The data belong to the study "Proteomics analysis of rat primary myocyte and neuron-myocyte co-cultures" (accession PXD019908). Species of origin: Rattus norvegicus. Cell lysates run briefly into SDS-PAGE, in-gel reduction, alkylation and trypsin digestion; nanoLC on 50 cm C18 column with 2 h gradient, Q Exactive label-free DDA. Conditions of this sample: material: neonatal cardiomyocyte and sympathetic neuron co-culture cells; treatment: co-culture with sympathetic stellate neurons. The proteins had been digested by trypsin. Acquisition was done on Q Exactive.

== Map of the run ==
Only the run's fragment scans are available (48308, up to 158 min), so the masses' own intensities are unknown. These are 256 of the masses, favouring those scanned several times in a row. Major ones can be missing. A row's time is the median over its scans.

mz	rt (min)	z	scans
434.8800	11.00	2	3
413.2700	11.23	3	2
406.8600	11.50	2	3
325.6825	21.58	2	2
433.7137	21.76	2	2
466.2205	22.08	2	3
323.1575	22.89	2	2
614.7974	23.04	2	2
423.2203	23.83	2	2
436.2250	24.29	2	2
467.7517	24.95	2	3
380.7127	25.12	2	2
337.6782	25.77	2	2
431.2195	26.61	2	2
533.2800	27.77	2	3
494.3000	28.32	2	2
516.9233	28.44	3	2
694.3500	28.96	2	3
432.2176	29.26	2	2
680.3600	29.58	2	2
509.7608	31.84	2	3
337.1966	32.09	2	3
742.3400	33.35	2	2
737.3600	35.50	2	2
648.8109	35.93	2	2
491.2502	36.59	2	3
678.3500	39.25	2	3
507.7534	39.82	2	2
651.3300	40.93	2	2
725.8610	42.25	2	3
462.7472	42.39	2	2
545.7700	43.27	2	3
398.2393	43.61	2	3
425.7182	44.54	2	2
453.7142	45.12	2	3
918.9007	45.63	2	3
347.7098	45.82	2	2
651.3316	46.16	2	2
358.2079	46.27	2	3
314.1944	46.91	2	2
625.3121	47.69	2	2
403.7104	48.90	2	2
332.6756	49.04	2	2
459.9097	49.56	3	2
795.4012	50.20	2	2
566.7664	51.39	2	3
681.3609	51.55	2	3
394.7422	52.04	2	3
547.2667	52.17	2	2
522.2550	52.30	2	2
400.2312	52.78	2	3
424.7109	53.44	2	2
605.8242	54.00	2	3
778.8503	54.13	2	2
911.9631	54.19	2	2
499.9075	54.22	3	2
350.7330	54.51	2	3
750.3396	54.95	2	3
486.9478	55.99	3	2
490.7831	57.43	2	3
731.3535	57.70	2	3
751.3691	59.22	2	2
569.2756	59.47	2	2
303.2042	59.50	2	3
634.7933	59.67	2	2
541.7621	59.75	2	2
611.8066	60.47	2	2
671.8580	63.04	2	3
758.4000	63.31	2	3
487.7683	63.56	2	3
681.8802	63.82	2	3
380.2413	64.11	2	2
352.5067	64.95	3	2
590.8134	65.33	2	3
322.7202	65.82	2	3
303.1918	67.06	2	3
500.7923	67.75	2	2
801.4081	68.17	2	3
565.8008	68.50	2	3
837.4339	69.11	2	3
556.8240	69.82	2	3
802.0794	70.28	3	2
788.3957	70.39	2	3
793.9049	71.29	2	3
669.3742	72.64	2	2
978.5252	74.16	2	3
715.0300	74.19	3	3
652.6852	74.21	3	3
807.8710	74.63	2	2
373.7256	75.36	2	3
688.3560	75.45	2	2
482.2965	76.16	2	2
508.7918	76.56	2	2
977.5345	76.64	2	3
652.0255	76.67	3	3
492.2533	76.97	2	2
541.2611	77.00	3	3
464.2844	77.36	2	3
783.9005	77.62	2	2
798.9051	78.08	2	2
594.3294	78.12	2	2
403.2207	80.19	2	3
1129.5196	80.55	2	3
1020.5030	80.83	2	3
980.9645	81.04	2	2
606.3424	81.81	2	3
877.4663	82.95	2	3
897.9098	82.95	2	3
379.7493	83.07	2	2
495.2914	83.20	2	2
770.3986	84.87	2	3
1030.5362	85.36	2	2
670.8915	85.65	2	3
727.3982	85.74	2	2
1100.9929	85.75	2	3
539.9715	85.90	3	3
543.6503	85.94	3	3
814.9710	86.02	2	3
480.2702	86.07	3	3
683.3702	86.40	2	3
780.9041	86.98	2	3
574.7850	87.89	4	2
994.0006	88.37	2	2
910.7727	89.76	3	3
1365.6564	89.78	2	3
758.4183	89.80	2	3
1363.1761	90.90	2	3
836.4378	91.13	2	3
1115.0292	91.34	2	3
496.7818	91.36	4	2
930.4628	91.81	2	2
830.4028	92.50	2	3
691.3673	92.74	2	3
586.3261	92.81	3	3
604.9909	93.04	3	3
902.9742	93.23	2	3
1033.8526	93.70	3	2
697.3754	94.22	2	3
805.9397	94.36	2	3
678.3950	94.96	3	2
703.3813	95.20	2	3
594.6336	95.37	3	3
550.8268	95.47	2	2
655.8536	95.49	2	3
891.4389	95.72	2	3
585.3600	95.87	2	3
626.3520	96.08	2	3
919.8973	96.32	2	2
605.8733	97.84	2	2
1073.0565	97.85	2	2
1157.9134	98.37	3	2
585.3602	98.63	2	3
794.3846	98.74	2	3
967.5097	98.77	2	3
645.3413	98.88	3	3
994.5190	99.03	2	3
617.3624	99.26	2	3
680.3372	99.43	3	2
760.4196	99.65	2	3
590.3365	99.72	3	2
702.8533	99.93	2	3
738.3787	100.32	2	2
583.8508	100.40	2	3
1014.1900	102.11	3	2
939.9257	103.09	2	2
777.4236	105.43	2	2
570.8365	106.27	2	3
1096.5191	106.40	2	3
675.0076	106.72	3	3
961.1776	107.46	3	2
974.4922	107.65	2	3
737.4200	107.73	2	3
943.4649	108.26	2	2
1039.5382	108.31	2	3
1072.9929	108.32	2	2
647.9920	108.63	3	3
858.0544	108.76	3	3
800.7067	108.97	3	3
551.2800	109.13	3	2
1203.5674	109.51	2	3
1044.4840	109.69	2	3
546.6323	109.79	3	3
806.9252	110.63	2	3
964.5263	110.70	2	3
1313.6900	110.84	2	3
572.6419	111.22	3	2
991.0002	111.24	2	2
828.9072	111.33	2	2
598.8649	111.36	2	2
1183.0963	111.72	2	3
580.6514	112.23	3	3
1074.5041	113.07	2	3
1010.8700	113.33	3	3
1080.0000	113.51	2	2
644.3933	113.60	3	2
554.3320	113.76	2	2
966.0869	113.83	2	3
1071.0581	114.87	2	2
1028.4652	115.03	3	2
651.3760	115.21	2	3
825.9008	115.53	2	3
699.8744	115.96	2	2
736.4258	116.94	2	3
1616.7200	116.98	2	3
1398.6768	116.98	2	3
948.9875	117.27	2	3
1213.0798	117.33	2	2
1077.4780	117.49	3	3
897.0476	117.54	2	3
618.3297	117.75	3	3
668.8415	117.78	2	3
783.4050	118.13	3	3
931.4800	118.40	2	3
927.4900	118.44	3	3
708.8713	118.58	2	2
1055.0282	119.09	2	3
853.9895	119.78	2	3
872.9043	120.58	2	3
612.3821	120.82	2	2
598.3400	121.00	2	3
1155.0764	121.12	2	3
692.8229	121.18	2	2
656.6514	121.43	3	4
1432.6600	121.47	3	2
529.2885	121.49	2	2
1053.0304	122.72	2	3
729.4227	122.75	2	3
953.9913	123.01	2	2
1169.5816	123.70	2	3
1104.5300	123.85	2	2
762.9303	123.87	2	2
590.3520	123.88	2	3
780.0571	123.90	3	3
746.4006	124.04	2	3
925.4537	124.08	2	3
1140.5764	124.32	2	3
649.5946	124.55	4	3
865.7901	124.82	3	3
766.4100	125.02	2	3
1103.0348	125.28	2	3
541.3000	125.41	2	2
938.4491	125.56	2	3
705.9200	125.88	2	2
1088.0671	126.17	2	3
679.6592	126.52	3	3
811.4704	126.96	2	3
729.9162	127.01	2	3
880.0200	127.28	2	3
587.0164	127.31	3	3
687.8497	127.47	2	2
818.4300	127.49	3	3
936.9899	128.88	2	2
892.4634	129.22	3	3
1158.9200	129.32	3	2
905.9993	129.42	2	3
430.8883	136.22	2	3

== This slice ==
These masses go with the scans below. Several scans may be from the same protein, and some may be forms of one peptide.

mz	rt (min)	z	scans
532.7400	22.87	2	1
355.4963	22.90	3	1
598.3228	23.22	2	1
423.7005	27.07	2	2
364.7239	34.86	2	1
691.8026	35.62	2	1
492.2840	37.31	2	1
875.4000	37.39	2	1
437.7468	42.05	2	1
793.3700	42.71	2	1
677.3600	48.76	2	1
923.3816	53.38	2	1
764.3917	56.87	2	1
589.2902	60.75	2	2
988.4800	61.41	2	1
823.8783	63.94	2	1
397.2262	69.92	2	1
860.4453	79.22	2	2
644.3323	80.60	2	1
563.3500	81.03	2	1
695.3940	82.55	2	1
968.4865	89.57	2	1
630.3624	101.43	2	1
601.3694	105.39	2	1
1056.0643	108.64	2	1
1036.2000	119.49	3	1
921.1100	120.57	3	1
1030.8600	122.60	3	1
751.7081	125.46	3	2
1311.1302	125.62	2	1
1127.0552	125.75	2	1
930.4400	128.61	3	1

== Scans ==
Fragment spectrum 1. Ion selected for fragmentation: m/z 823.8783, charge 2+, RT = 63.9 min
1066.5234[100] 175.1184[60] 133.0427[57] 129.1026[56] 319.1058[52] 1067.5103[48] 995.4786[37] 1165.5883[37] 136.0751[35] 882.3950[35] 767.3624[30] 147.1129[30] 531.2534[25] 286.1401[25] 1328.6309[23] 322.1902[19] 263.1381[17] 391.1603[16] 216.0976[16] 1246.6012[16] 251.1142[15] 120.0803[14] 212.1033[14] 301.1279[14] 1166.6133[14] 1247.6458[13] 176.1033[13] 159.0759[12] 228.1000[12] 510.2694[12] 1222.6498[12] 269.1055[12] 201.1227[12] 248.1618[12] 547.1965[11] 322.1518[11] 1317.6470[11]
Ranked matches:
  TGC[+57.0215]YVALDQEAYTR (confidence 0.99)
Fragment ions: 133.0427 -> Imm-C(cam), 136.0751 -> Imm-Y, 159.0759 -> b(2)+, 175.1184 -> y(1)+, 263.1381 -> int(YV), 319.1058 -> b(3)+, 510.2694 -> y(4)+, 767.3624 -> y(6)+, 882.3950 -> y(7)+, 995.4786 -> y(8)+, 1066.5234 -> y(9)+, 1165.5883 -> y(10)+, 1328.6309 -> y(11)+

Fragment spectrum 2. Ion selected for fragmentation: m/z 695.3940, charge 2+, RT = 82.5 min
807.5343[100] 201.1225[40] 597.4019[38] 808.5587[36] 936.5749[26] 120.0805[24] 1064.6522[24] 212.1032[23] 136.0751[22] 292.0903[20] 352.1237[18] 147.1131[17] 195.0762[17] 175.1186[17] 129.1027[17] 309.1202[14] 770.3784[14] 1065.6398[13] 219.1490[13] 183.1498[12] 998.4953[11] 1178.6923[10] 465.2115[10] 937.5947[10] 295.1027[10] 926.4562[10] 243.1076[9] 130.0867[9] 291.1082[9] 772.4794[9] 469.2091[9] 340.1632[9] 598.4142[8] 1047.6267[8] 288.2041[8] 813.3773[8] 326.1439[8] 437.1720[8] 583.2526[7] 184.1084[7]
Ranked matches:
  NPNQEPIPIVLR (confidence 0.99)
Fragment ions: 175.1186 -> y(1)+, 184.1084 -> a(2)+, 195.0762 -> b(2)-NH3+, 212.1032 -> b(2)+, 243.1076 -> int(NQ), 288.2041 -> y(2)+, 309.1202 -> b(3)-NH3+, 326.1439 -> b(3)+, 340.1632 -> int(PNQ), 437.1720 -> b(4)-NH3+, 583.2526 -> b(5)+, 597.4019 -> y(5)+, 807.5343 -> y(7)+, 936.5749 -> y(8)+, 1047.6267 -> y(9)-NH3+, 1064.6522 -> y(9)+, 1178.6923 -> y(10)+

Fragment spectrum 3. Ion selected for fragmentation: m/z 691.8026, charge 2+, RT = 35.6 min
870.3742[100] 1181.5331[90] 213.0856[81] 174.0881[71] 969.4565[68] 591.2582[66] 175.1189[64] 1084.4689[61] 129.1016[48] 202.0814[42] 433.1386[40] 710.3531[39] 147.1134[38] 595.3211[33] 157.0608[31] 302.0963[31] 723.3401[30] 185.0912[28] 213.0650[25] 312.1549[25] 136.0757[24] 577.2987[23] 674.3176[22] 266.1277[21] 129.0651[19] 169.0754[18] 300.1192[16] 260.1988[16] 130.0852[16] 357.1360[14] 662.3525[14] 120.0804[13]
Ranked matches:
  NSPDVC[+57.0215]DEYKR (confidence 0.99)
Fragment ions: 136.0757 -> Imm-Y, 174.0881 -> a(2)+, 175.1189 -> y(1)+, 185.0912 -> int(SP), 202.0814 -> b(2)+, 213.0856 -> int(PD), 300.1192 -> int(SPD), 312.1549 -> int(PDV), 577.2987 -> y(4)-H2O+, 591.2582 -> y(9)++, 595.3211 -> y(4)+, 710.3531 -> y(5)+, 870.3742 -> y(6)+, 969.4565 -> y(7)+, 1084.4689 -> y(8)+, 1181.5331 -> y(9)+

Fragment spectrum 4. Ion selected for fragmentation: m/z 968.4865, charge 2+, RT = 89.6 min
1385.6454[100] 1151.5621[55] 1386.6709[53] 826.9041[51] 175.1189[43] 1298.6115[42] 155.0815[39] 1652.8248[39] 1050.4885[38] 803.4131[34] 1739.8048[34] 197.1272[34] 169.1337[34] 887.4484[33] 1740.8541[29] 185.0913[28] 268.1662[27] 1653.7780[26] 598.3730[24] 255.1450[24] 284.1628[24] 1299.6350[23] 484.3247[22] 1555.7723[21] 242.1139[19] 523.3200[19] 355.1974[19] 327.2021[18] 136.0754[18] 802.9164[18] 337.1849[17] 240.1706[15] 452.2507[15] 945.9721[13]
Ranked matches:
  VPSPGISFTYC[+57.0215]ENPVLR (confidence 0.99)
Fragment ions: 136.0754 -> Imm-Y, 155.0815 -> int(PG), 169.1337 -> a(2)+, 175.1189 -> y(1)+, 185.0913 -> int(PS), 197.1272 -> b(2)+, 242.1139 -> int(SPG), 268.1662 -> int(PGI), 284.1628 -> b(3)+, 355.1974 -> int(SPGI), 452.2507 -> int(PSPGI), 484.3247 -> y(4)+, 598.3730 -> y(5)+, 826.9041 -> y(14)++, 887.4484 -> y(7)+, 1050.4885 -> y(8)+, 1151.5621 -> y(9)+, 1298.6115 -> y(10)+, 1385.6454 -> y(11)+, 1555.7723 -> y(13)+, 1652.8248 -> y(14)+

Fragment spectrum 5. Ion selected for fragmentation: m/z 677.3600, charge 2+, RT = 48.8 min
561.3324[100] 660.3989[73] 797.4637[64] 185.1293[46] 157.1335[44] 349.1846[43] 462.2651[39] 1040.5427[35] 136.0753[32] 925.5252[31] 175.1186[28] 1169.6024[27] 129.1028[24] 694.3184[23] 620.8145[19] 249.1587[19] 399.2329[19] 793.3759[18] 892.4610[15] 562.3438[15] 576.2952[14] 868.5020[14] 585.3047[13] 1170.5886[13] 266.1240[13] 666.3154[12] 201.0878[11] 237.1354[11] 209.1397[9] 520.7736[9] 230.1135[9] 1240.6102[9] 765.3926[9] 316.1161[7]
Ranked matches:
  LAEDGAHVVISSR (confidence 0.99)
Fragment ions: 157.1335 -> a(2)+, 175.1186 -> y(1)+, 185.1293 -> b(2)+, 201.0878 -> int(AE), 209.1397 -> int(HV-CO), 237.1354 -> int(HV), 266.1240 -> int(GAH), 316.1161 -> int(AED), 349.1846 -> y(3)+, 399.2329 -> y(7)++, 462.2651 -> y(4)+, 520.7736 -> y(10)++, 561.3324 -> y(5)+, 576.2952 -> y(11)-H2O++, 585.3047 -> y(11)++, 620.8145 -> y(12)++, 660.3989 -> y(6)+, 666.3154 -> a(7)+, 694.3184 -> b(7)+, 765.3926 -> a(8)+, 793.3759 -> b(8)+, 797.4637 -> y(7)+, 868.5020 -> y(8)+, 892.4610 -> b(9)+, 925.5252 -> y(9)+, 1040.5427 -> y(10)+, 1169.6024 -> y(11)+, 1240.6102 -> y(12)+

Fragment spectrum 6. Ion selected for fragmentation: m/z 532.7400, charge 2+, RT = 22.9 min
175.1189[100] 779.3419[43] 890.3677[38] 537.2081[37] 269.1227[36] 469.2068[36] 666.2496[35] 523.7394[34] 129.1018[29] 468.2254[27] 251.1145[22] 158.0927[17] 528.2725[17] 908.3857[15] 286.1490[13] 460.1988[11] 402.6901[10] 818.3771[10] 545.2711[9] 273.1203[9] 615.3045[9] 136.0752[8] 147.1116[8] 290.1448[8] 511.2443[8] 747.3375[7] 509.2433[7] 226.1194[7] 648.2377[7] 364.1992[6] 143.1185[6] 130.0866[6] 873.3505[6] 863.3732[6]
Ranked matches:
  ERLESC[+57.0215]DR (confidence 0.99)
Fragment ions: 158.0927 -> y(1)-NH3+, 175.1189 -> y(1)+, 269.1227 -> b(2)-NH3+, 273.1203 -> y(2)-NH3+, 286.1490 -> b(2)+, 290.1448 -> y(2)+, 468.2254 -> y(7)++, 511.2443 -> b(4)-NH3+, 523.7394 -> p-H2O++, 528.2725 -> b(4)+, 537.2081 -> y(4)+, 615.3045 -> b(5)+, 648.2377 -> y(5)-H2O+, 666.2496 -> y(5)+, 779.3419 -> y(6)+, 873.3505 -> b(7)-NH3+, 890.3677 -> b(7)+

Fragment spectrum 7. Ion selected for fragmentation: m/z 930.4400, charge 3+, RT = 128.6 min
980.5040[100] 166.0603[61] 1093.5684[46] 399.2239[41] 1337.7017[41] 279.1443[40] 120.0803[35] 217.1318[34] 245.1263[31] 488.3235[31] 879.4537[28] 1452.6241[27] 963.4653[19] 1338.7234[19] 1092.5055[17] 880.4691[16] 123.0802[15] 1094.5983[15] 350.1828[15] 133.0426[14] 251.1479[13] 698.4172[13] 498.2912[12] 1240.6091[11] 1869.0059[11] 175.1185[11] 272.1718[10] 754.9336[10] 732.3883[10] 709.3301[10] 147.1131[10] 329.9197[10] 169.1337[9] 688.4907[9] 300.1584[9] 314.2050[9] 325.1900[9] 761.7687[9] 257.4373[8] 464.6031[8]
Ranked matches:
  [+27.9949]-HLAEFTHVEAEC[+57.0215]PFLTFEDLLSR (confidence 0.85)
Fragment ions: 120.0803 -> Imm-F, 133.0426 -> Imm-C(cam), 166.0603 -> b(1)+, 175.1185 -> y(1)+, 245.1263 -> y(2)-NH3+, 251.1479 -> a(2)+, 279.1443 -> b(2)+, 314.2050 -> int(LLS), 350.1828 -> b(3)+, 488.3235 -> y(4)+, 709.3301 -> b(6)-H2O+, 732.3883 -> y(6)+, 879.4537 -> y(7)+, 963.4653 -> b(8)+, 980.5040 -> y(8)+, 1092.5055 -> b(9)+, 1337.7017 -> y(11)+, 1452.6241 -> b(12)+

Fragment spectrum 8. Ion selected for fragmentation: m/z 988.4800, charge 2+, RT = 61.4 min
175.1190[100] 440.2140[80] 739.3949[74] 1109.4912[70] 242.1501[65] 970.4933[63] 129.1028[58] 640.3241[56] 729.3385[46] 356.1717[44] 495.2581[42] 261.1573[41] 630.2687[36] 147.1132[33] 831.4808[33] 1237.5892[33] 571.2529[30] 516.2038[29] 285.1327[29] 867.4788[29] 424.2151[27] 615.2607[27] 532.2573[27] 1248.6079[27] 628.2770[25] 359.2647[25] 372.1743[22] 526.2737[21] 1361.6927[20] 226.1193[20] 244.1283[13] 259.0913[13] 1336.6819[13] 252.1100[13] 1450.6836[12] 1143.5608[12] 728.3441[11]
Ranked matches:
  LQFHNVKPEC[+57.0215]LDAYNK (confidence 0.90)
Fragment ions: 129.1028 -> y(1)-H2O+, 147.1132 -> y(1)+, 242.1501 -> b(2)+, 244.1283 -> y(2)-NH3+, 252.1100 -> int(HN), 261.1573 -> y(2)+, 285.1327 -> int(FH), 424.2151 -> y(3)+, 495.2581 -> y(4)+, 526.2737 -> b(4)+, 640.3241 -> b(5)+, 739.3949 -> b(6)+, 867.4788 -> b(7)+, 1109.4912 -> y(9)+, 1237.5892 -> y(10)+, 1336.6819 -> y(11)+, 1450.6836 -> y(12)+

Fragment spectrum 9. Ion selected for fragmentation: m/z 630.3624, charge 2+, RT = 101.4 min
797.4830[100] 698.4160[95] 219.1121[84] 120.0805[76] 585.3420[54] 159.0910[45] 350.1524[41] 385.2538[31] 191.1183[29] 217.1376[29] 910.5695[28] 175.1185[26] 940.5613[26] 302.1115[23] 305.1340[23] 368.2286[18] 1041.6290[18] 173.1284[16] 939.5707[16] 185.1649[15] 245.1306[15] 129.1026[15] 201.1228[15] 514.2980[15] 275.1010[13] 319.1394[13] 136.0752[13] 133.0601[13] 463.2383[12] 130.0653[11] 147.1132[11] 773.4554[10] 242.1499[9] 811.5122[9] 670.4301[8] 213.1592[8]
Ranked matches:
  FAMIVIAEPLR (confidence 0.99)
Fragment ions: 120.0805 -> Imm-F, 175.1185 -> y(1)+, 185.1649 -> int(IV-CO), 191.1183 -> a(2)+, 213.1592 -> int(IV), 217.1376 -> int(MI-CO), 219.1121 -> b(2)+, 245.1306 -> int(MI), 350.1524 -> b(3)+, 368.2286 -> y(3)-NH3+, 385.2538 -> y(3)+, 463.2383 -> b(4)+, 514.2980 -> y(4)+, 585.3420 -> y(5)+, 698.4160 -> y(6)+, 797.4830 -> y(7)+, 910.5695 -> y(8)+

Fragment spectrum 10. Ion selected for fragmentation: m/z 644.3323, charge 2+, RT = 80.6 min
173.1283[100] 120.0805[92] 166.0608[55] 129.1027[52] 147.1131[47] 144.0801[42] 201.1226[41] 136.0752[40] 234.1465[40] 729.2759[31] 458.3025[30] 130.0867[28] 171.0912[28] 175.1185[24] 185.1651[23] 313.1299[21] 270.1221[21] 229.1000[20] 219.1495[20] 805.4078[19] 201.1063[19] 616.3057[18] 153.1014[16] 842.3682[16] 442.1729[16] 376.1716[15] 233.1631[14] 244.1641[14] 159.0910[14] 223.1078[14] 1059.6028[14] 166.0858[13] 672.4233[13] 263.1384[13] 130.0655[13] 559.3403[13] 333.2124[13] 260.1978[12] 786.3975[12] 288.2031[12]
Ranked matches:
  [+27.9949]-HFEATDILVSK (confidence 0.90)
Fragment ions: 120.0805 -> Imm-F, 129.1027 -> y(1)-H2O+, 130.0867 -> y(1)-NH3+, 147.1131 -> y(1)+, 166.0608 -> b(1)+, 234.1465 -> y(2)+, 313.1299 -> b(2)+, 333.2124 -> y(3)+, 442.1729 -> b(3)+, 729.2759 -> b(6)+, 842.3682 -> b(7)+

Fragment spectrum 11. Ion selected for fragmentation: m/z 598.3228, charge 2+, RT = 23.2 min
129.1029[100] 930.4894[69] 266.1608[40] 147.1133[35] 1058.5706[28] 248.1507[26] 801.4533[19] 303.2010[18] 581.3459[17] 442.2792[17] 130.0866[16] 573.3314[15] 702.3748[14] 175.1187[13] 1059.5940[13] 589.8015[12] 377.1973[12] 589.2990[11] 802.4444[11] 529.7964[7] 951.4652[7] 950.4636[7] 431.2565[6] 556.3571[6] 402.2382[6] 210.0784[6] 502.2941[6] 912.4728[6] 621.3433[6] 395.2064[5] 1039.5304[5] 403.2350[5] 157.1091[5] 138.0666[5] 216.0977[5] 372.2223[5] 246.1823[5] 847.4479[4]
Ranked matches:
  HKEVEAAQGVK (confidence 0.99)
Fragment ions: 129.1029 -> y(1)-H2O+, 130.0866 -> y(1)-NH3+, 147.1133 -> y(1)+, 246.1823 -> y(2)+, 248.1507 -> b(2)-H2O+, 266.1608 -> b(2)+, 303.2010 -> y(3)+, 377.1973 -> b(3)-H2O+, 395.2064 -> b(3)+, 431.2565 -> y(4)+, 502.2941 -> y(5)+, 529.7964 -> y(10)++, 573.3314 -> y(6)+, 589.8015 -> p-NH3++, 702.3748 -> y(7)+, 801.4533 -> y(8)+, 912.4728 -> y(9)-H2O+, 930.4894 -> y(9)+, 950.4636 -> b(9)+, 951.4652 -> b(9)+ isotope, 1058.5706 -> y(10)+

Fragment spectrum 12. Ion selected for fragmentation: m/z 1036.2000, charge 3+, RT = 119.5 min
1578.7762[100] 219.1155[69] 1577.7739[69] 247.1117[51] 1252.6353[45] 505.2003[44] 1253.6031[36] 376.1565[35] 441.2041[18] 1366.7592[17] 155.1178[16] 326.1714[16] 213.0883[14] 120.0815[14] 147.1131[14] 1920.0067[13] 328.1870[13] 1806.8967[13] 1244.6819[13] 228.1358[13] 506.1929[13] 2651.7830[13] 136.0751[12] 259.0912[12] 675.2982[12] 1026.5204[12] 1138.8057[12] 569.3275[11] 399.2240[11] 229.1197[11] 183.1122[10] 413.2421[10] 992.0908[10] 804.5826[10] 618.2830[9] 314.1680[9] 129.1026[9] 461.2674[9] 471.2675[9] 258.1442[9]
Ranked matches:
  M[+15.9949]VEEIGVELAVLDLPDLPEDELAHSVQK at M+2 (confidence 0.90)
Fragment ions: 129.1026 -> y(1)-H2O+, 147.1131 -> y(1)+, 183.1122 -> b(2)-CH4SO+, 213.0883 -> int(PD), 219.1155 -> a(2)+, 228.1358 -> int(VQ), 229.1197 -> int(VE), 247.1117 -> b(2)+, 258.1442 -> y(2)-NH3+, 259.0912 -> int(EE), 326.1714 -> int(DLP), 328.1870 -> int(VLD), 376.1565 -> b(3)+, 399.2240 -> int(EIGV), 413.2421 -> int(VELA), 461.2674 -> y(4)+, 505.2003 -> b(4)+, 618.2830 -> b(5)+, 675.2982 -> b(6)+, 1026.5204 -> y(9)+, 1252.6353 -> y(11)+, 1577.7739 -> y(14)+, 1578.7762 -> y(14)+ isotope

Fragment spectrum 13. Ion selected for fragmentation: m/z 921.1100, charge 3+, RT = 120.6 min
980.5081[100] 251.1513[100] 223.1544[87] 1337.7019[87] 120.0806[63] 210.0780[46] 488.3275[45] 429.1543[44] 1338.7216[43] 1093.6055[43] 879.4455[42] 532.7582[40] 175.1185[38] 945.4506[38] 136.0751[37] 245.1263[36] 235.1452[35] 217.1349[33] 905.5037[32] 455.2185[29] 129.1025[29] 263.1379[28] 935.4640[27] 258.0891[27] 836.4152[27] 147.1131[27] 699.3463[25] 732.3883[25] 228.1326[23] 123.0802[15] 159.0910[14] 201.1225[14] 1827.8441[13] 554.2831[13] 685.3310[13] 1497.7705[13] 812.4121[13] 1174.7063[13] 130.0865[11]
Relative to scan 7, the neutral mass is about 27.99 Da lighter. Recurring here: scan 7's y(1)+, y(4)+, y(6)+, y(7)+, y(8)+ and y(11)+. Moved by the same mass: that scan's b(2)+ to 251.1513, b(8)+ to 935.4640.
Ranked matches:
  HLAEFTHVEAEC[+57.0215]PFLTFEDLLSR (confidence 0.99)
Fragment ions: 120.0806 -> Imm-F, 175.1185 -> y(1)+, 201.1225 -> int(LS), 223.1544 -> a(2)+, 245.1263 -> y(2)-NH3+, 251.1513 -> b(2)+, 258.0891 -> int(C[+57.0215]P), 488.3275 -> y(4)+, 532.7582 -> b(9)++, 699.3463 -> b(6)+, 732.3883 -> y(6)+, 836.4152 -> b(7)+, 879.4455 -> y(7)+, 935.4640 -> b(8)+, 980.5081 -> y(8)+, 1093.6055 -> y(9)+, 1337.7019 -> y(11)+, 1497.7705 -> y(12)+

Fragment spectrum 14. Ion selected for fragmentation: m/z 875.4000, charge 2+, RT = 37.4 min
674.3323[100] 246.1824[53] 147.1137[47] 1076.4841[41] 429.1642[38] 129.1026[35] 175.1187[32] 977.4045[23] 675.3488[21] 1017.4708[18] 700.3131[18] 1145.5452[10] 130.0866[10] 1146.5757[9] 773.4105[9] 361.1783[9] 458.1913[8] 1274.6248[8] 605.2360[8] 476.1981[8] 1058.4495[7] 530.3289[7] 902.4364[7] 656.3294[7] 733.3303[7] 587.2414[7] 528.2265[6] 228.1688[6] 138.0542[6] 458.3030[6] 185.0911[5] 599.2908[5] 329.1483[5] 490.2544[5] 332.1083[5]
Ranked matches:
  TSGTEEKDEVPSEDVK (confidence 0.99)
Fragment ions: 129.1026 -> y(1)-H2O+, 130.0866 -> y(1)-NH3+, 147.1137 -> y(1)+, 185.0911 -> int(PS), 228.1688 -> y(2)-H2O+, 246.1824 -> y(2)+, 329.1483 -> b(4)-H2O+, 332.1083 -> int(SED), 429.1642 -> int(PSED), 458.1913 -> b(5)-H2O+, 476.1981 -> b(5)+, 490.2544 -> y(4)+, 528.2265 -> int(PSEDV), 587.2414 -> b(6)-H2O+, 605.2360 -> b(6)+, 656.3294 -> y(6)-H2O+, 674.3323 -> y(6)+, 733.3303 -> b(7)+, 773.4105 -> y(7)+, 902.4364 -> y(8)+, 977.4045 -> b(9)+, 1017.4708 -> y(9)+, 1058.4495 -> b(10)-H2O+, 1076.4841 -> b(10)+, 1274.6248 -> y(11)+

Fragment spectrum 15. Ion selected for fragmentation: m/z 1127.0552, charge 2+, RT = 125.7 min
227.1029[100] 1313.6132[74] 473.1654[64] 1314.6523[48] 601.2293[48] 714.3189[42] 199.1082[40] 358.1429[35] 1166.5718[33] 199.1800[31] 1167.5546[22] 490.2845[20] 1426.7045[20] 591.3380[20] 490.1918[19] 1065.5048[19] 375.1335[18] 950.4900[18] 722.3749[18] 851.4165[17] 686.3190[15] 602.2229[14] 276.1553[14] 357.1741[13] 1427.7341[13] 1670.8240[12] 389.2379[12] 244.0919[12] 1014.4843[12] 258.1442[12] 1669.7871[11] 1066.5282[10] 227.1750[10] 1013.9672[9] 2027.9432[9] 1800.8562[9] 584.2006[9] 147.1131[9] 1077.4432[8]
Ranked matches:
  LIPEMDQIFTDVEMTTLEK (confidence 0.99)
Fragment ions: 147.1131 -> y(1)+, 199.1800 -> a(2)+, 227.1750 -> b(2)+, 258.1442 -> y(2)-H2O+, 276.1553 -> y(2)+, 357.1741 -> int(DQI), 358.1429 -> int(PEM), 375.1335 -> int(MDQ), 389.2379 -> y(3)+, 490.2845 -> y(4)+, 591.3380 -> y(5)+, 601.2293 -> int(PEMDQ), 722.3749 -> y(6)+, 851.4165 -> y(7)+, 950.4900 -> y(8)+, 1013.9672 -> y(17)++, 1065.5048 -> y(9)+, 1166.5718 -> y(10)+, 1313.6132 -> y(11)+, 1426.7045 -> y(12)+, 1669.7871 -> y(14)+, 1800.8562 -> y(15)+

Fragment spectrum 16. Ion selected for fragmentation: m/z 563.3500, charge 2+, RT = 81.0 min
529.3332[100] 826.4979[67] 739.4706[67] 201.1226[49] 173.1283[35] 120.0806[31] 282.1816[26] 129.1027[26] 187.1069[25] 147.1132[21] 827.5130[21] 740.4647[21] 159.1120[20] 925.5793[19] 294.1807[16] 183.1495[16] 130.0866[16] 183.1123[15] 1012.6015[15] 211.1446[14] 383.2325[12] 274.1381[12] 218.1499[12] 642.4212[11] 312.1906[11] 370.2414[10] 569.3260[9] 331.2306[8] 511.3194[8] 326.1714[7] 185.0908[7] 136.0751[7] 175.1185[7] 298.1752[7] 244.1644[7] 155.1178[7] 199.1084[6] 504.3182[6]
Ranked matches:
  LSVSPLPTLAK (confidence 0.90)
Fragment ions: 129.1027 -> y(1)-H2O+, 130.0866 -> y(1)-NH3+, 147.1132 -> y(1)+, 159.1120 -> int(SV-CO), 173.1283 -> a(2)+, 183.1123 -> b(2)-H2O+, 183.1495 -> int(PL-CO), 185.0908 -> int(SP), 187.1069 -> int(SV), 199.1084 -> int(PT), 201.1226 -> b(2)+, 211.1446 -> int(PL), 218.1499 -> y(2)+, 274.1381 -> int(SVS), 282.1816 -> b(3)-H2O+, 294.1807 -> int(LPT-H2O), 298.1752 -> int(SPL), 312.1906 -> int(LPT), 331.2306 -> y(3)+, 370.2414 -> y(7)++, 511.3194 -> y(5)-H2O+, 529.3332 -> y(5)+, 642.4212 -> y(6)+, 739.4706 -> y(7)+, 826.4979 -> y(8)+, 925.5793 -> y(9)+, 1012.6015 -> y(10)+

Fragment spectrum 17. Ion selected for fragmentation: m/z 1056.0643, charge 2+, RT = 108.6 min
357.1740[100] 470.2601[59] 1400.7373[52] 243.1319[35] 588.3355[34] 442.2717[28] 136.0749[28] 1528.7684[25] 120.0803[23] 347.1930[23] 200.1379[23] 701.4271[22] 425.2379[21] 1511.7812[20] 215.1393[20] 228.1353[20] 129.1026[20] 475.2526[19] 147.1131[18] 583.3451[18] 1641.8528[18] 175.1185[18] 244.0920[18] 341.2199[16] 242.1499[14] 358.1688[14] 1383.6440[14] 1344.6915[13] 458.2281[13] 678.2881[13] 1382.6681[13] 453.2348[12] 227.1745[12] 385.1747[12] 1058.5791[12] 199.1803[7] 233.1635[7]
Ranked matches:
  LENLLQGGEVEEVILQAEK (confidence 0.99)
Fragment ions: 129.1026 -> y(1)-H2O+, 147.1131 -> y(1)+, 199.1803 -> int(LL-CO), 200.1379 -> int(NL-CO), 215.1393 -> a(2)+, 227.1745 -> int(LL), 228.1353 -> int(NL), 242.1499 -> int(LQ), 243.1319 -> b(2)+, 244.0920 -> int(EN), 341.2199 -> int(NLL), 347.1930 -> y(3)+, 357.1740 -> b(3)+, 453.2348 -> b(4)-NH3+, 458.2281 -> y(4)-NH3+, 470.2601 -> b(4)+, 475.2526 -> y(4)+, 583.3451 -> b(5)+, 588.3355 -> y(5)+, 701.4271 -> y(6)+, 1058.5791 -> y(9)+, 1400.7373 -> y(13)+, 1511.7812 -> y(14)-NH3+, 1528.7684 -> y(14)+, 1641.8528 -> y(15)+

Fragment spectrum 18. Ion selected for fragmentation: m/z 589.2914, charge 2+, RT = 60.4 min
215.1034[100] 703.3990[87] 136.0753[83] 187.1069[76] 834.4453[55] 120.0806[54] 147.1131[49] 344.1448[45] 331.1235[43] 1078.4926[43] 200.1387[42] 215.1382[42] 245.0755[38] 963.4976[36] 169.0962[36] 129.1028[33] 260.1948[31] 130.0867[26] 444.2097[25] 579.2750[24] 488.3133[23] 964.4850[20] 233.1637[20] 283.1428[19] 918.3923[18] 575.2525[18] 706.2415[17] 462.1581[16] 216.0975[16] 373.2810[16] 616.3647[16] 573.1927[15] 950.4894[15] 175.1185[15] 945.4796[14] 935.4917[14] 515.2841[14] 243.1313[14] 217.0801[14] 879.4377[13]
Ranked matches:
  VDEMSQDIIK (confidence 0.99)
Fragment ions: 129.1028 -> y(1)-H2O+, 130.0867 -> y(1)-NH3+, 147.1131 -> y(1)+, 187.1069 -> a(2)+, 215.1034 -> b(2)+, 216.0975 -> int(SQ), 217.0801 -> int(DE-CO), 245.0755 -> int(DE), 260.1948 -> y(2)+, 331.1235 -> int(SQD), 344.1448 -> b(3)+, 373.2810 -> y(3)+, 444.2097 -> int(SQDI), 488.3133 -> y(4)+, 616.3647 -> y(5)+, 703.3990 -> y(6)+, 834.4453 -> y(7)+, 918.3923 -> b(8)+, 945.4796 -> y(8)-H2O+, 963.4976 -> y(8)+, 1078.4926 -> y(9)+

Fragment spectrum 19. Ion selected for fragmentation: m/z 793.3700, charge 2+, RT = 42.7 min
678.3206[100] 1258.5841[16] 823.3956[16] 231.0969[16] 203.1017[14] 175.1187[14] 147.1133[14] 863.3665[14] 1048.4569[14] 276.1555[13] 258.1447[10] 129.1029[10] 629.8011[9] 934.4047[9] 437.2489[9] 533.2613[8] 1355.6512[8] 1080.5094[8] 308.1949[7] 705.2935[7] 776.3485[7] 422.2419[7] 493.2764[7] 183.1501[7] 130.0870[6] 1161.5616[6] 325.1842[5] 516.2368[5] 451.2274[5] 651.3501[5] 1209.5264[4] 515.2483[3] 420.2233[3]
Ranked matches:
  TEPPLNASAGDQEEK (confidence 0.99)
Fragment ions: 129.1029 -> y(1)-H2O+, 130.0870 -> y(1)-NH3+, 147.1133 -> y(1)+, 203.1017 -> a(2)+, 231.0969 -> b(2)+, 258.1447 -> y(2)-H2O+, 276.1555 -> y(2)+, 308.1949 -> int(PPL), 422.2419 -> int(PPLN), 493.2764 -> int(PPLNA), 515.2483 -> y(4)-H2O+, 516.2368 -> y(4)-NH3+, 533.2613 -> y(4)+, 629.8011 -> y(12)++, 678.3206 -> y(13)++, 705.2935 -> y(6)+, 776.3485 -> y(7)+, 863.3665 -> y(8)+, 934.4047 -> y(9)+, 1048.4569 -> y(10)+, 1258.5841 -> y(12)+, 1355.6512 -> y(13)+

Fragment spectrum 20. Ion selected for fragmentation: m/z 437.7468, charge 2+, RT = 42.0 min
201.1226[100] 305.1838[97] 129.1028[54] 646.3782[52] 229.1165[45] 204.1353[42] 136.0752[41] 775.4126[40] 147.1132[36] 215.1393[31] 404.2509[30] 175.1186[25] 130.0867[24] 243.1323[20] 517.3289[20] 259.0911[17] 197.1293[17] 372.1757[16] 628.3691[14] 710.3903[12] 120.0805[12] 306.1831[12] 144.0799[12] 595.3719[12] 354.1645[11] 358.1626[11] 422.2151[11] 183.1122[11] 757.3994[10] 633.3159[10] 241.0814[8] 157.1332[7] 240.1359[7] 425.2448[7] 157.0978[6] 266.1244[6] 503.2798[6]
Ranked matches:
  VEELVTGK (confidence 0.99)
Fragment ions: 129.1028 -> y(1)-H2O+, 130.0867 -> y(1)-NH3+, 147.1132 -> y(1)+, 201.1226 -> a(2)+, 204.1353 -> y(2)+, 215.1393 -> int(EL-CO), 229.1165 -> b(2)+, 241.0814 -> int(EE-H2O), 243.1323 -> int(EL), 259.0911 -> int(EE), 305.1838 -> y(3)+, 354.1645 -> int(EEL-H2O), 358.1626 -> b(3)+, 372.1757 -> int(EEL), 404.2509 -> y(4)+, 517.3289 -> y(5)+, 628.3691 -> y(6)-H2O+, 646.3782 -> y(6)+, 757.3994 -> y(7)-H2O+, 775.4126 -> y(7)+

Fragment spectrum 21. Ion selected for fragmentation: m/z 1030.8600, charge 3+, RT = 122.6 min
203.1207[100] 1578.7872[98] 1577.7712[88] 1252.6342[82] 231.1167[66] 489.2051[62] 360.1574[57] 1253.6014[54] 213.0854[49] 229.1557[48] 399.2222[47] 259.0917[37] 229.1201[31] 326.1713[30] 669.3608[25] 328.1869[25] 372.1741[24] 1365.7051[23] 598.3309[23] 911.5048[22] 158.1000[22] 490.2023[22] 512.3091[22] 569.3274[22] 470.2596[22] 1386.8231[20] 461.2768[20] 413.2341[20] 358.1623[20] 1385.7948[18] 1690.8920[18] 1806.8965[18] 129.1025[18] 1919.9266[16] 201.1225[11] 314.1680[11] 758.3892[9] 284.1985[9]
Ranked matches:
  MVEEIGVELAVLDLPDLPEDELAHSVQK at M+2 (confidence 0.90)
Fragment ions: 129.1025 -> y(1)-H2O+, 201.1225 -> int(VE-CO), 203.1207 -> a(2)+, 229.1201 -> int(VE), 231.1167 -> b(2)+, 259.0917 -> int(EE), 284.1985 -> int(LAV), 326.1713 -> int(DLP), 328.1869 -> int(VLD), 358.1623 -> int(VEE), 360.1574 -> b(3)+, 461.2768 -> y(4)+, 489.2051 -> b(4)+, 598.3309 -> y(5)+, 669.3608 -> y(6)+, 758.3892 -> b(7)+, 911.5048 -> y(8)+, 1252.6342 -> y(11)+, 1365.7051 -> y(12)+, 1577.7712 -> y(14)+, 1578.7872 -> y(14)+ isotope, 1690.8920 -> y(15)+

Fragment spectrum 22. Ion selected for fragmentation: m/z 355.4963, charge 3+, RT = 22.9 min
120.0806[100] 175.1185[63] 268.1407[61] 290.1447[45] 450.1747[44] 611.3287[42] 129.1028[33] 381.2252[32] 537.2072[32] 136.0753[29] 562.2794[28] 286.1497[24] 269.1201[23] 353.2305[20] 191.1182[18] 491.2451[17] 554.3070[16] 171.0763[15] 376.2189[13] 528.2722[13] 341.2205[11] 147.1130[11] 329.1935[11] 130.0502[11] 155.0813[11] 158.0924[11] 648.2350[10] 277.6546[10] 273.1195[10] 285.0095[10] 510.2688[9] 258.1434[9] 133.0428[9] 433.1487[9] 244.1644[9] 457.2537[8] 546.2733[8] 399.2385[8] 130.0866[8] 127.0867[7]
Same neutral mass as scan 6, at another charge and at about the same time. Shared peaks include scan 6's b(2)+, b(4)+, y(1)+, y(2)+ and y(4)+.
Ranked matches:
  ERLESC[+57.0215]DR (confidence 0.99)
Fragment ions: 133.0428 -> Imm-C(cam), 158.0924 -> y(1)-NH3+, 175.1185 -> y(1)+, 191.1182 -> b(3)-H2O++, 268.1407 -> b(2)-H2O+, 269.1201 -> b(2)-NH3+, 273.1195 -> y(2)-NH3+, 286.1497 -> b(2)+, 290.1447 -> y(2)+, 381.2252 -> b(3)-H2O+, 433.1487 -> y(3)-NH3+, 450.1747 -> y(3)+, 510.2688 -> b(4)-H2O+, 528.2722 -> b(4)+, 537.2072 -> y(4)+, 648.2350 -> y(5)-H2O+

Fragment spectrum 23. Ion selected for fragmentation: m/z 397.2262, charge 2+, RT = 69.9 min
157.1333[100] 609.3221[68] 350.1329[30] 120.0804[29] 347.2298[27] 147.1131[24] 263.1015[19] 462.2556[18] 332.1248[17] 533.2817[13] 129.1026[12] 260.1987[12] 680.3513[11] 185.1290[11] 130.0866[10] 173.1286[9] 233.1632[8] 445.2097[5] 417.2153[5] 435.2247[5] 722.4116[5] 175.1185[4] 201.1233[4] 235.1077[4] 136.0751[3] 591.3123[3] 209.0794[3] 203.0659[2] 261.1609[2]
Ranked matches:
  AIFDSLK (confidence 0.99)
Fragment ions: 120.0804 -> Imm-F, 129.1026 -> y(1)-H2O+, 130.0866 -> y(1)-NH3+, 147.1131 -> y(1)+, 157.1333 -> a(2)+, 173.1286 -> int(SL-CO), 185.1290 -> b(2)+, 201.1233 -> int(SL), 203.0659 -> int(DS), 233.1632 -> int(IF-CO), 235.1077 -> int(FD-CO), 260.1987 -> y(2)+, 261.1609 -> int(IF), 263.1015 -> int(FD), 332.1248 -> int(FDS-H2O), 347.2298 -> y(3)+, 350.1329 -> int(FDS), 462.2556 -> y(4)+, 591.3123 -> y(5)-H2O+, 609.3221 -> y(5)+, 722.4116 -> y(6)+

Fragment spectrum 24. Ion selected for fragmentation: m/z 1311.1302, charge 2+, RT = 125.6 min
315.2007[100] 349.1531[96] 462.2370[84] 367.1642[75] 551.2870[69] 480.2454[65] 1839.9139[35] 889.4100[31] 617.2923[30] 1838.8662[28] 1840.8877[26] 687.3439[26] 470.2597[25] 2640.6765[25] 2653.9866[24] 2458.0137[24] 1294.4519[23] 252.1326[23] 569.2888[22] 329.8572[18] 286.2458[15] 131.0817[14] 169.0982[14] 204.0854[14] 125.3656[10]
Ranked matches:
  EPASIAVDPLSGFVYWSDWGEPAK (confidence 0.60)
Fragment ions: 169.0982 -> int(PA), 315.2007 -> y(3)+, 367.1642 -> b(4)-H2O+, 480.2454 -> b(5)-H2O+, 569.2888 -> b(6)+, 687.3439 -> y(6)+, 889.4100 -> y(8)+, 1838.8662 -> y(16)+

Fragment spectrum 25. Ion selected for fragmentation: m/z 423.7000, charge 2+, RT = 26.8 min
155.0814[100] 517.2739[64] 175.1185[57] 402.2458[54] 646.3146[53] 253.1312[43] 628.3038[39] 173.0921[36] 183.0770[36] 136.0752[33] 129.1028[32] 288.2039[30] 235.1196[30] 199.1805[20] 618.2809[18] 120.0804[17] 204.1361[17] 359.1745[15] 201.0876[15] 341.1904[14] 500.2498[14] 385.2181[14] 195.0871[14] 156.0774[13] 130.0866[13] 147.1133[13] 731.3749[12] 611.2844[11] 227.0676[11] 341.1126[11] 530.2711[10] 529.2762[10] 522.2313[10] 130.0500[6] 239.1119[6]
Ranked matches:
  EAEDNLR (confidence 0.98)
Fragment ions: 173.0921 -> a(2)+, 175.1185 -> y(1)+, 183.0770 -> b(2)-H2O+, 201.0876 -> b(2)+, 288.2039 -> y(2)+, 359.1745 -> y(6)++, 385.2181 -> y(3)-NH3+, 402.2458 -> y(3)+, 500.2498 -> y(4)-NH3+, 517.2739 -> y(4)+, 628.3038 -> y(5)-H2O+, 646.3146 -> y(5)+

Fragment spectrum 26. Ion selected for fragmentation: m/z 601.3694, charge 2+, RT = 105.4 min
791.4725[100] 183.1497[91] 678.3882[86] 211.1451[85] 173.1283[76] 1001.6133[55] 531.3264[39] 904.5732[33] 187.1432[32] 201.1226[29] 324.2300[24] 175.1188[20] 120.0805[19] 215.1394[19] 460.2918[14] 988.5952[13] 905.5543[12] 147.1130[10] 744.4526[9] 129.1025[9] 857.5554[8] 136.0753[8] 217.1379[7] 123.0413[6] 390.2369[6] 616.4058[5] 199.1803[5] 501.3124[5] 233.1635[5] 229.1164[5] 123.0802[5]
Ranked matches:
  TVPLLFASVVR (confidence 0.99)
Fragment ions: 120.0805 -> Imm-F, 173.1283 -> a(2)+, 175.1188 -> y(1)+, 183.1497 -> int(PL-CO), 201.1226 -> b(2)+, 211.1451 -> int(PL), 324.2300 -> int(PLL), 460.2918 -> y(4)+, 501.3124 -> y(9)++, 531.3264 -> y(5)+, 678.3882 -> y(6)+, 791.4725 -> y(7)+, 904.5732 -> y(8)+, 1001.6133 -> y(9)+

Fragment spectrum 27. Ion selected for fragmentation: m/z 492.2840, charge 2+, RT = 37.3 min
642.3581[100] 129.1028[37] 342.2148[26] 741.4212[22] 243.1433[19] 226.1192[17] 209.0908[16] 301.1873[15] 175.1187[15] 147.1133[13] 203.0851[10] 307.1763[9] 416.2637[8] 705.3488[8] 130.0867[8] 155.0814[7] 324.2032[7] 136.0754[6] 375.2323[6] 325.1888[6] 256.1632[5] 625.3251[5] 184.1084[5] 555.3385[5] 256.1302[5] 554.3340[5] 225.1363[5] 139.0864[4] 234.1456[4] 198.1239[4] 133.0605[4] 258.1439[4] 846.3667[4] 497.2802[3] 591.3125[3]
Ranked matches:
  NKVPELQR (confidence 0.98)
Fragment ions: 175.1187 -> y(1)+, 225.1363 -> b(2)-H2O+, 226.1192 -> b(2)-NH3+, 243.1433 -> b(2)+, 324.2032 -> b(3)-H2O+, 325.1888 -> b(3)-NH3+, 342.2148 -> b(3)+, 416.2637 -> y(3)+, 625.3251 -> y(5)-NH3+, 642.3581 -> y(5)+, 741.4212 -> y(6)+

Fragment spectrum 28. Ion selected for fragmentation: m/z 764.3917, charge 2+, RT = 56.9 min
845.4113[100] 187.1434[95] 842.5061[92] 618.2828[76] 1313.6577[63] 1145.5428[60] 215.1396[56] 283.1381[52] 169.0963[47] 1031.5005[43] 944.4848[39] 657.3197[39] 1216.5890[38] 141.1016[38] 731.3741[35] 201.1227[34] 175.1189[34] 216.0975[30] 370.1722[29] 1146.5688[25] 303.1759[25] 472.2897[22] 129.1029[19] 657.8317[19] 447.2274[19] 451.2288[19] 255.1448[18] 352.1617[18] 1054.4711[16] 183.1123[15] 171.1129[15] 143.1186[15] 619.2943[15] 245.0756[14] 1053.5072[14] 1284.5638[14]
Ranked matches:
  TLPANSVNLGEEQR (confidence 0.99)
Fragment ions: 141.1016 -> int(PA-CO), 143.1186 -> int(LG-CO), 169.0963 -> int(PA), 171.1129 -> int(LG), 175.1189 -> y(1)+, 187.1434 -> a(2)+, 215.1396 -> b(2)+, 283.1381 -> int(PAN), 303.1759 -> y(2)+, 370.1722 -> int(PANS), 618.2828 -> y(5)+, 657.3197 -> y(12)++, 731.3741 -> y(6)+, 845.4113 -> y(7)+, 944.4848 -> y(8)+, 1031.5005 -> y(9)+, 1145.5428 -> y(10)+, 1216.5890 -> y(11)+, 1313.6577 -> y(12)+

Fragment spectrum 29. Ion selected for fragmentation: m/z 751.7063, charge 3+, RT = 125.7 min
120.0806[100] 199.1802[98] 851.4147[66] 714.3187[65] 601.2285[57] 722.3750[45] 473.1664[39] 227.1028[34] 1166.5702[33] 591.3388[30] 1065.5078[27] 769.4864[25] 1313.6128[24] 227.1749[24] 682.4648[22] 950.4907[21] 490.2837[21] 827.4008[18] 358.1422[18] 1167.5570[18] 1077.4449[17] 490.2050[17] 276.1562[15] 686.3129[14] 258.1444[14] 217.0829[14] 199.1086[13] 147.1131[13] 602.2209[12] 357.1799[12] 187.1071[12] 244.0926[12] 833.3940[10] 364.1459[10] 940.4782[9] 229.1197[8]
Same neutral mass as scan 15, at another charge and at about the same time. The peaks in common include that scan's y(4)+, y(5)+, y(6)+, y(7)+, y(8)+, y(9)+, y(10)+ and y(11)+.
Ranked matches:
  LIPEMDQIFTDVEMTTLEK (confidence 0.99)
Fragment ions: 120.0806 -> Imm-F, 147.1131 -> y(1)+, 199.1086 -> int(PE-CO), 199.1802 -> a(2)+, 217.0829 -> int(TD), 227.1028 -> int(PE), 227.1749 -> b(2)+, 229.1197 -> int(VE), 244.0926 -> int(DQ), 258.1444 -> y(2)-H2O+, 276.1562 -> y(2)+, 358.1422 -> int(PEM), 473.1664 -> int(PEMD), 490.2837 -> y(4)+, 591.3388 -> y(5)+, 601.2285 -> int(PEMDQ), 722.3750 -> y(6)+, 827.4008 -> b(7)+, 833.3940 -> y(7)-H2O+, 851.4147 -> y(7)+, 940.4782 -> b(8)+, 950.4907 -> y(8)+, 1065.5078 -> y(9)+, 1166.5702 -> y(10)+, 1313.6128 -> y(11)+

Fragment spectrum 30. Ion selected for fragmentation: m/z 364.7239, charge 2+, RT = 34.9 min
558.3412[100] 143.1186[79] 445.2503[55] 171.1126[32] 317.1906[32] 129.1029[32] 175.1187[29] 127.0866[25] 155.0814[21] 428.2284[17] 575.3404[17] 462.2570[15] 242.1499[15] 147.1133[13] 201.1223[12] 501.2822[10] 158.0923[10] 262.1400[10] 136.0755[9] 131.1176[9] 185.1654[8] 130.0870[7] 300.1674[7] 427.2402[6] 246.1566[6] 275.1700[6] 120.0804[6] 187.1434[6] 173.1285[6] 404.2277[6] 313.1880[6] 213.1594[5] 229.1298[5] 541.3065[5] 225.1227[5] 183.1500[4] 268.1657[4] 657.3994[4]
Ranked matches:
  AVLQAAR (confidence 0.99)
Fragment ions: 143.1186 -> a(2)+, 158.0923 -> y(1)-NH3+, 171.1126 -> b(2)+, 175.1187 -> y(1)+, 185.1654 -> int(VL-CO), 213.1594 -> int(VL), 229.1298 -> y(2)-NH3+, 242.1499 -> int(LQ), 246.1566 -> y(2)+, 300.1674 -> y(3)-NH3+, 313.1880 -> int(LQA), 317.1906 -> y(3)+, 427.2402 -> y(4)-H2O+, 428.2284 -> y(4)-NH3+, 445.2503 -> y(4)+, 541.3065 -> y(5)-NH3+, 558.3412 -> y(5)+, 657.3994 -> y(6)+

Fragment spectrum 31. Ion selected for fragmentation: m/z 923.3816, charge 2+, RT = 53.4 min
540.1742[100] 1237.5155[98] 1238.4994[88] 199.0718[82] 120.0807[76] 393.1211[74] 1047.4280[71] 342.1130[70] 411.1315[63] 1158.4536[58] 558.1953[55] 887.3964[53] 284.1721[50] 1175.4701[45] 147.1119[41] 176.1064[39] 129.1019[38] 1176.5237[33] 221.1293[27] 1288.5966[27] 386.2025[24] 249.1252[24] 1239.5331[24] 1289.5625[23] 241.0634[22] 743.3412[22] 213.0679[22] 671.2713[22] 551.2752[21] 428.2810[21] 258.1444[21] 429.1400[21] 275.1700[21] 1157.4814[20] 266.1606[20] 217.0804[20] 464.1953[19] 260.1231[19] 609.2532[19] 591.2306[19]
Ranked matches:
  C[+39.9949]PTSEIQC[+57.0215]GSGEC[+57.0215]IHK (confidence 0.75)
Fragment ions: 129.1019 -> y(1)-H2O+, 147.1119 -> y(1)+, 199.0718 -> int(SE-H2O), 213.0679 -> a(2)+, 217.0804 -> int(SE), 241.0634 -> b(2)+, 266.1606 -> y(2)-H2O+, 284.1721 -> y(2)+, 342.1130 -> b(3)+, 411.1315 -> b(4)-H2O+, 429.1400 -> b(4)+, 540.1742 -> b(5)-H2O+, 558.1953 -> b(5)+, 671.2713 -> b(6)+, 743.3412 -> y(6)+, 887.3964 -> y(8)+, 1047.4280 -> y(9)+, 1157.4814 -> y(10)-H2O+, 1158.4536 -> y(10)-NH3+, 1175.4701 -> y(10)+, 1288.5966 -> y(11)+

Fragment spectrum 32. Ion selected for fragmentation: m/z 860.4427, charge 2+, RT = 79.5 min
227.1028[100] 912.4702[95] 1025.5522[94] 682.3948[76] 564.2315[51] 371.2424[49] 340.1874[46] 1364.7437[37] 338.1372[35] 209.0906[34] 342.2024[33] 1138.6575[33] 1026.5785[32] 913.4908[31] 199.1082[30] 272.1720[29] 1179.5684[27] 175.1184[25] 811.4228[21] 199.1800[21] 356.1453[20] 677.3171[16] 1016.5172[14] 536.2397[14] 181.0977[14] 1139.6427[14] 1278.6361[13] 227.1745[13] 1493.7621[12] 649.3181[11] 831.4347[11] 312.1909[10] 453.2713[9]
Ranked matches:
  EPEPEIITEPVDVPR (confidence 0.99)
Fragment ions: 175.1184 -> y(1)+, 199.1082 -> a(2)+, 199.1800 -> int(II-CO), 209.0906 -> b(2)-H2O+, 227.1028 -> b(2)+, 227.1745 -> int(II), 272.1720 -> y(2)+, 338.1372 -> b(3)-H2O+, 340.1874 -> int(PEI), 356.1453 -> b(3)+, 371.2424 -> y(3)+, 453.2713 -> int(PEII), 564.2315 -> b(5)-H2O+, 677.3171 -> b(6)-H2O+, 682.3948 -> y(6)+, 811.4228 -> y(7)+, 912.4702 -> y(8)+, 1025.5522 -> y(9)+, 1138.6575 -> y(10)+, 1364.7437 -> y(12)+, 1493.7621 -> y(13)+

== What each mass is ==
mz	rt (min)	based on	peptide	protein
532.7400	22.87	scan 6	ERLESC[+57.0215]DR	Uqcrh
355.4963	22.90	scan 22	ERLESC[+57.0215]DR	Uqcrh
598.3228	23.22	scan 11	HKEVEAAQGVK	Eif5b
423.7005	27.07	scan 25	EAEDNLR	Nars1
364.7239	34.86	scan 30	AVLQAAR	Hyou1
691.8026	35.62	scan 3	NSPDVC[+57.0215]DEYKR	Ankrd1
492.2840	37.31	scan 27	NKVPELQR	Cytochrome c oxidase subunit 7A2-like, mitochondrial (A6H9M3)
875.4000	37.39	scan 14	TSGTEEKDEVPSEDVK	Tmtc3
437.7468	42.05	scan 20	VEELVTGK	Ankrd1
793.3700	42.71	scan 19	TEPPLNASAGDQEEK	Hyou1
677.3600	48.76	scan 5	LAEDGAHVVISSR	Dhrs4
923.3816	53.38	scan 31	C[+39.9949]PTSEIQC[+57.0215]GSGEC[+57.0215]IHK (uncertain)	Vldlr, if the peptide is right
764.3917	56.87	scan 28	TLPANSVNLGEEQR	Ankrd1
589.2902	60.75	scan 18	VDEMSQDIIK	Eif3h
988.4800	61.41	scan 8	LQFHNVKPEC[+57.0215]LDAYNK	Nipsnap2
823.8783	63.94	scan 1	TGC[+57.0215]YVALDQEAYTR	Slc27a4
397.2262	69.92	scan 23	AIFDSLK	Ankrd1
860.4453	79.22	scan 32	EPEPEIITEPVDVPR	Ankrd1
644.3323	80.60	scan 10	[+27.9949]-HFEATDILVSK	Eif5b
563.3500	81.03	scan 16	LSVSPLPTLAK	Plxnb2
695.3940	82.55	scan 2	NPNQEPIPIVLR	Arhgap1
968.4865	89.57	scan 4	VPSPGISFTYC[+57.0215]ENPVLR	Plxnb2
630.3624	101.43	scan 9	FAMIVIAEPLR	Plxnb2
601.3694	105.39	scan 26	TVPLLFASVVR	Slc27a4
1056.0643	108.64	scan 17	LENLLQGGEVEEVILQAEK	Ndufa5
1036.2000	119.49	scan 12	M[+15.9949]VEEIGVELAVLDLPDLPEDELAHSVQK at M+2	Hyou1
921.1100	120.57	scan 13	HLAEFTHVEAEC[+57.0215]PFLTFEDLLSR	Nars1
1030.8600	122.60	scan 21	MVEEIGVELAVLDLPDLPEDELAHSVQK at M+2	Hyou1
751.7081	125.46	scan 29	LIPEMDQIFTDVEMTTLEK	Hyou1
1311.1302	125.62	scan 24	EPASIAVDPLSGFVYWSDWGEPAK (uncertain)	Vldlr, if the peptide is right
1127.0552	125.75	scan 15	LIPEMDQIFTDVEMTTLEK	Hyou1
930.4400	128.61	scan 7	[+27.9949]-HLAEFTHVEAEC[+57.0215]PFLTFEDLLSR	Nars1

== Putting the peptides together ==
- Scans 1 and 26: 2 peptides of Arachidonate--CoA ligase (Slc27a4, A6JTS4). These scans cover residues 75-85 and 622-635 of its 643 residues.
- Scans 3, 20, 23, 28 and 32: 5 peptides of Ankyrin repeat domain-containing protein 1 (Ankrd1, Q8R560). These scans cover residues 6-13, 47-60, 109-123, 144-154 and 301-307 of its 319 residues.
- Scans 4, 9 and 16: 3 peptides of Plexin-B2 (Plxnb2, A6K7K6). These scans cover residues 541-551, 973-989 and 1017-1027 of its 1841 residues.
- Scans 7, 13 and 25: 2 peptides of Asparagine--tRNA ligase, cytoplasmic (Nars1, F1LPV0). These scans cover residues 95-101 and 342-364 of its 559 residues.
- Scans 10 and 11: 2 peptides of Eukaryotic translation initiation factor 5B (Eif5b, B2GUV7). These scans cover residues 918-928 and 1171-1181 of its 1216 residues.
- Scans 12, 15, 19, 21, 29 and 30: 4 peptides of Hypoxia up-regulated protein 1 (Hyou1, Q63617). These scans cover residues 187-193, 695-722, 841-859 and 926-940 of its 999 residues.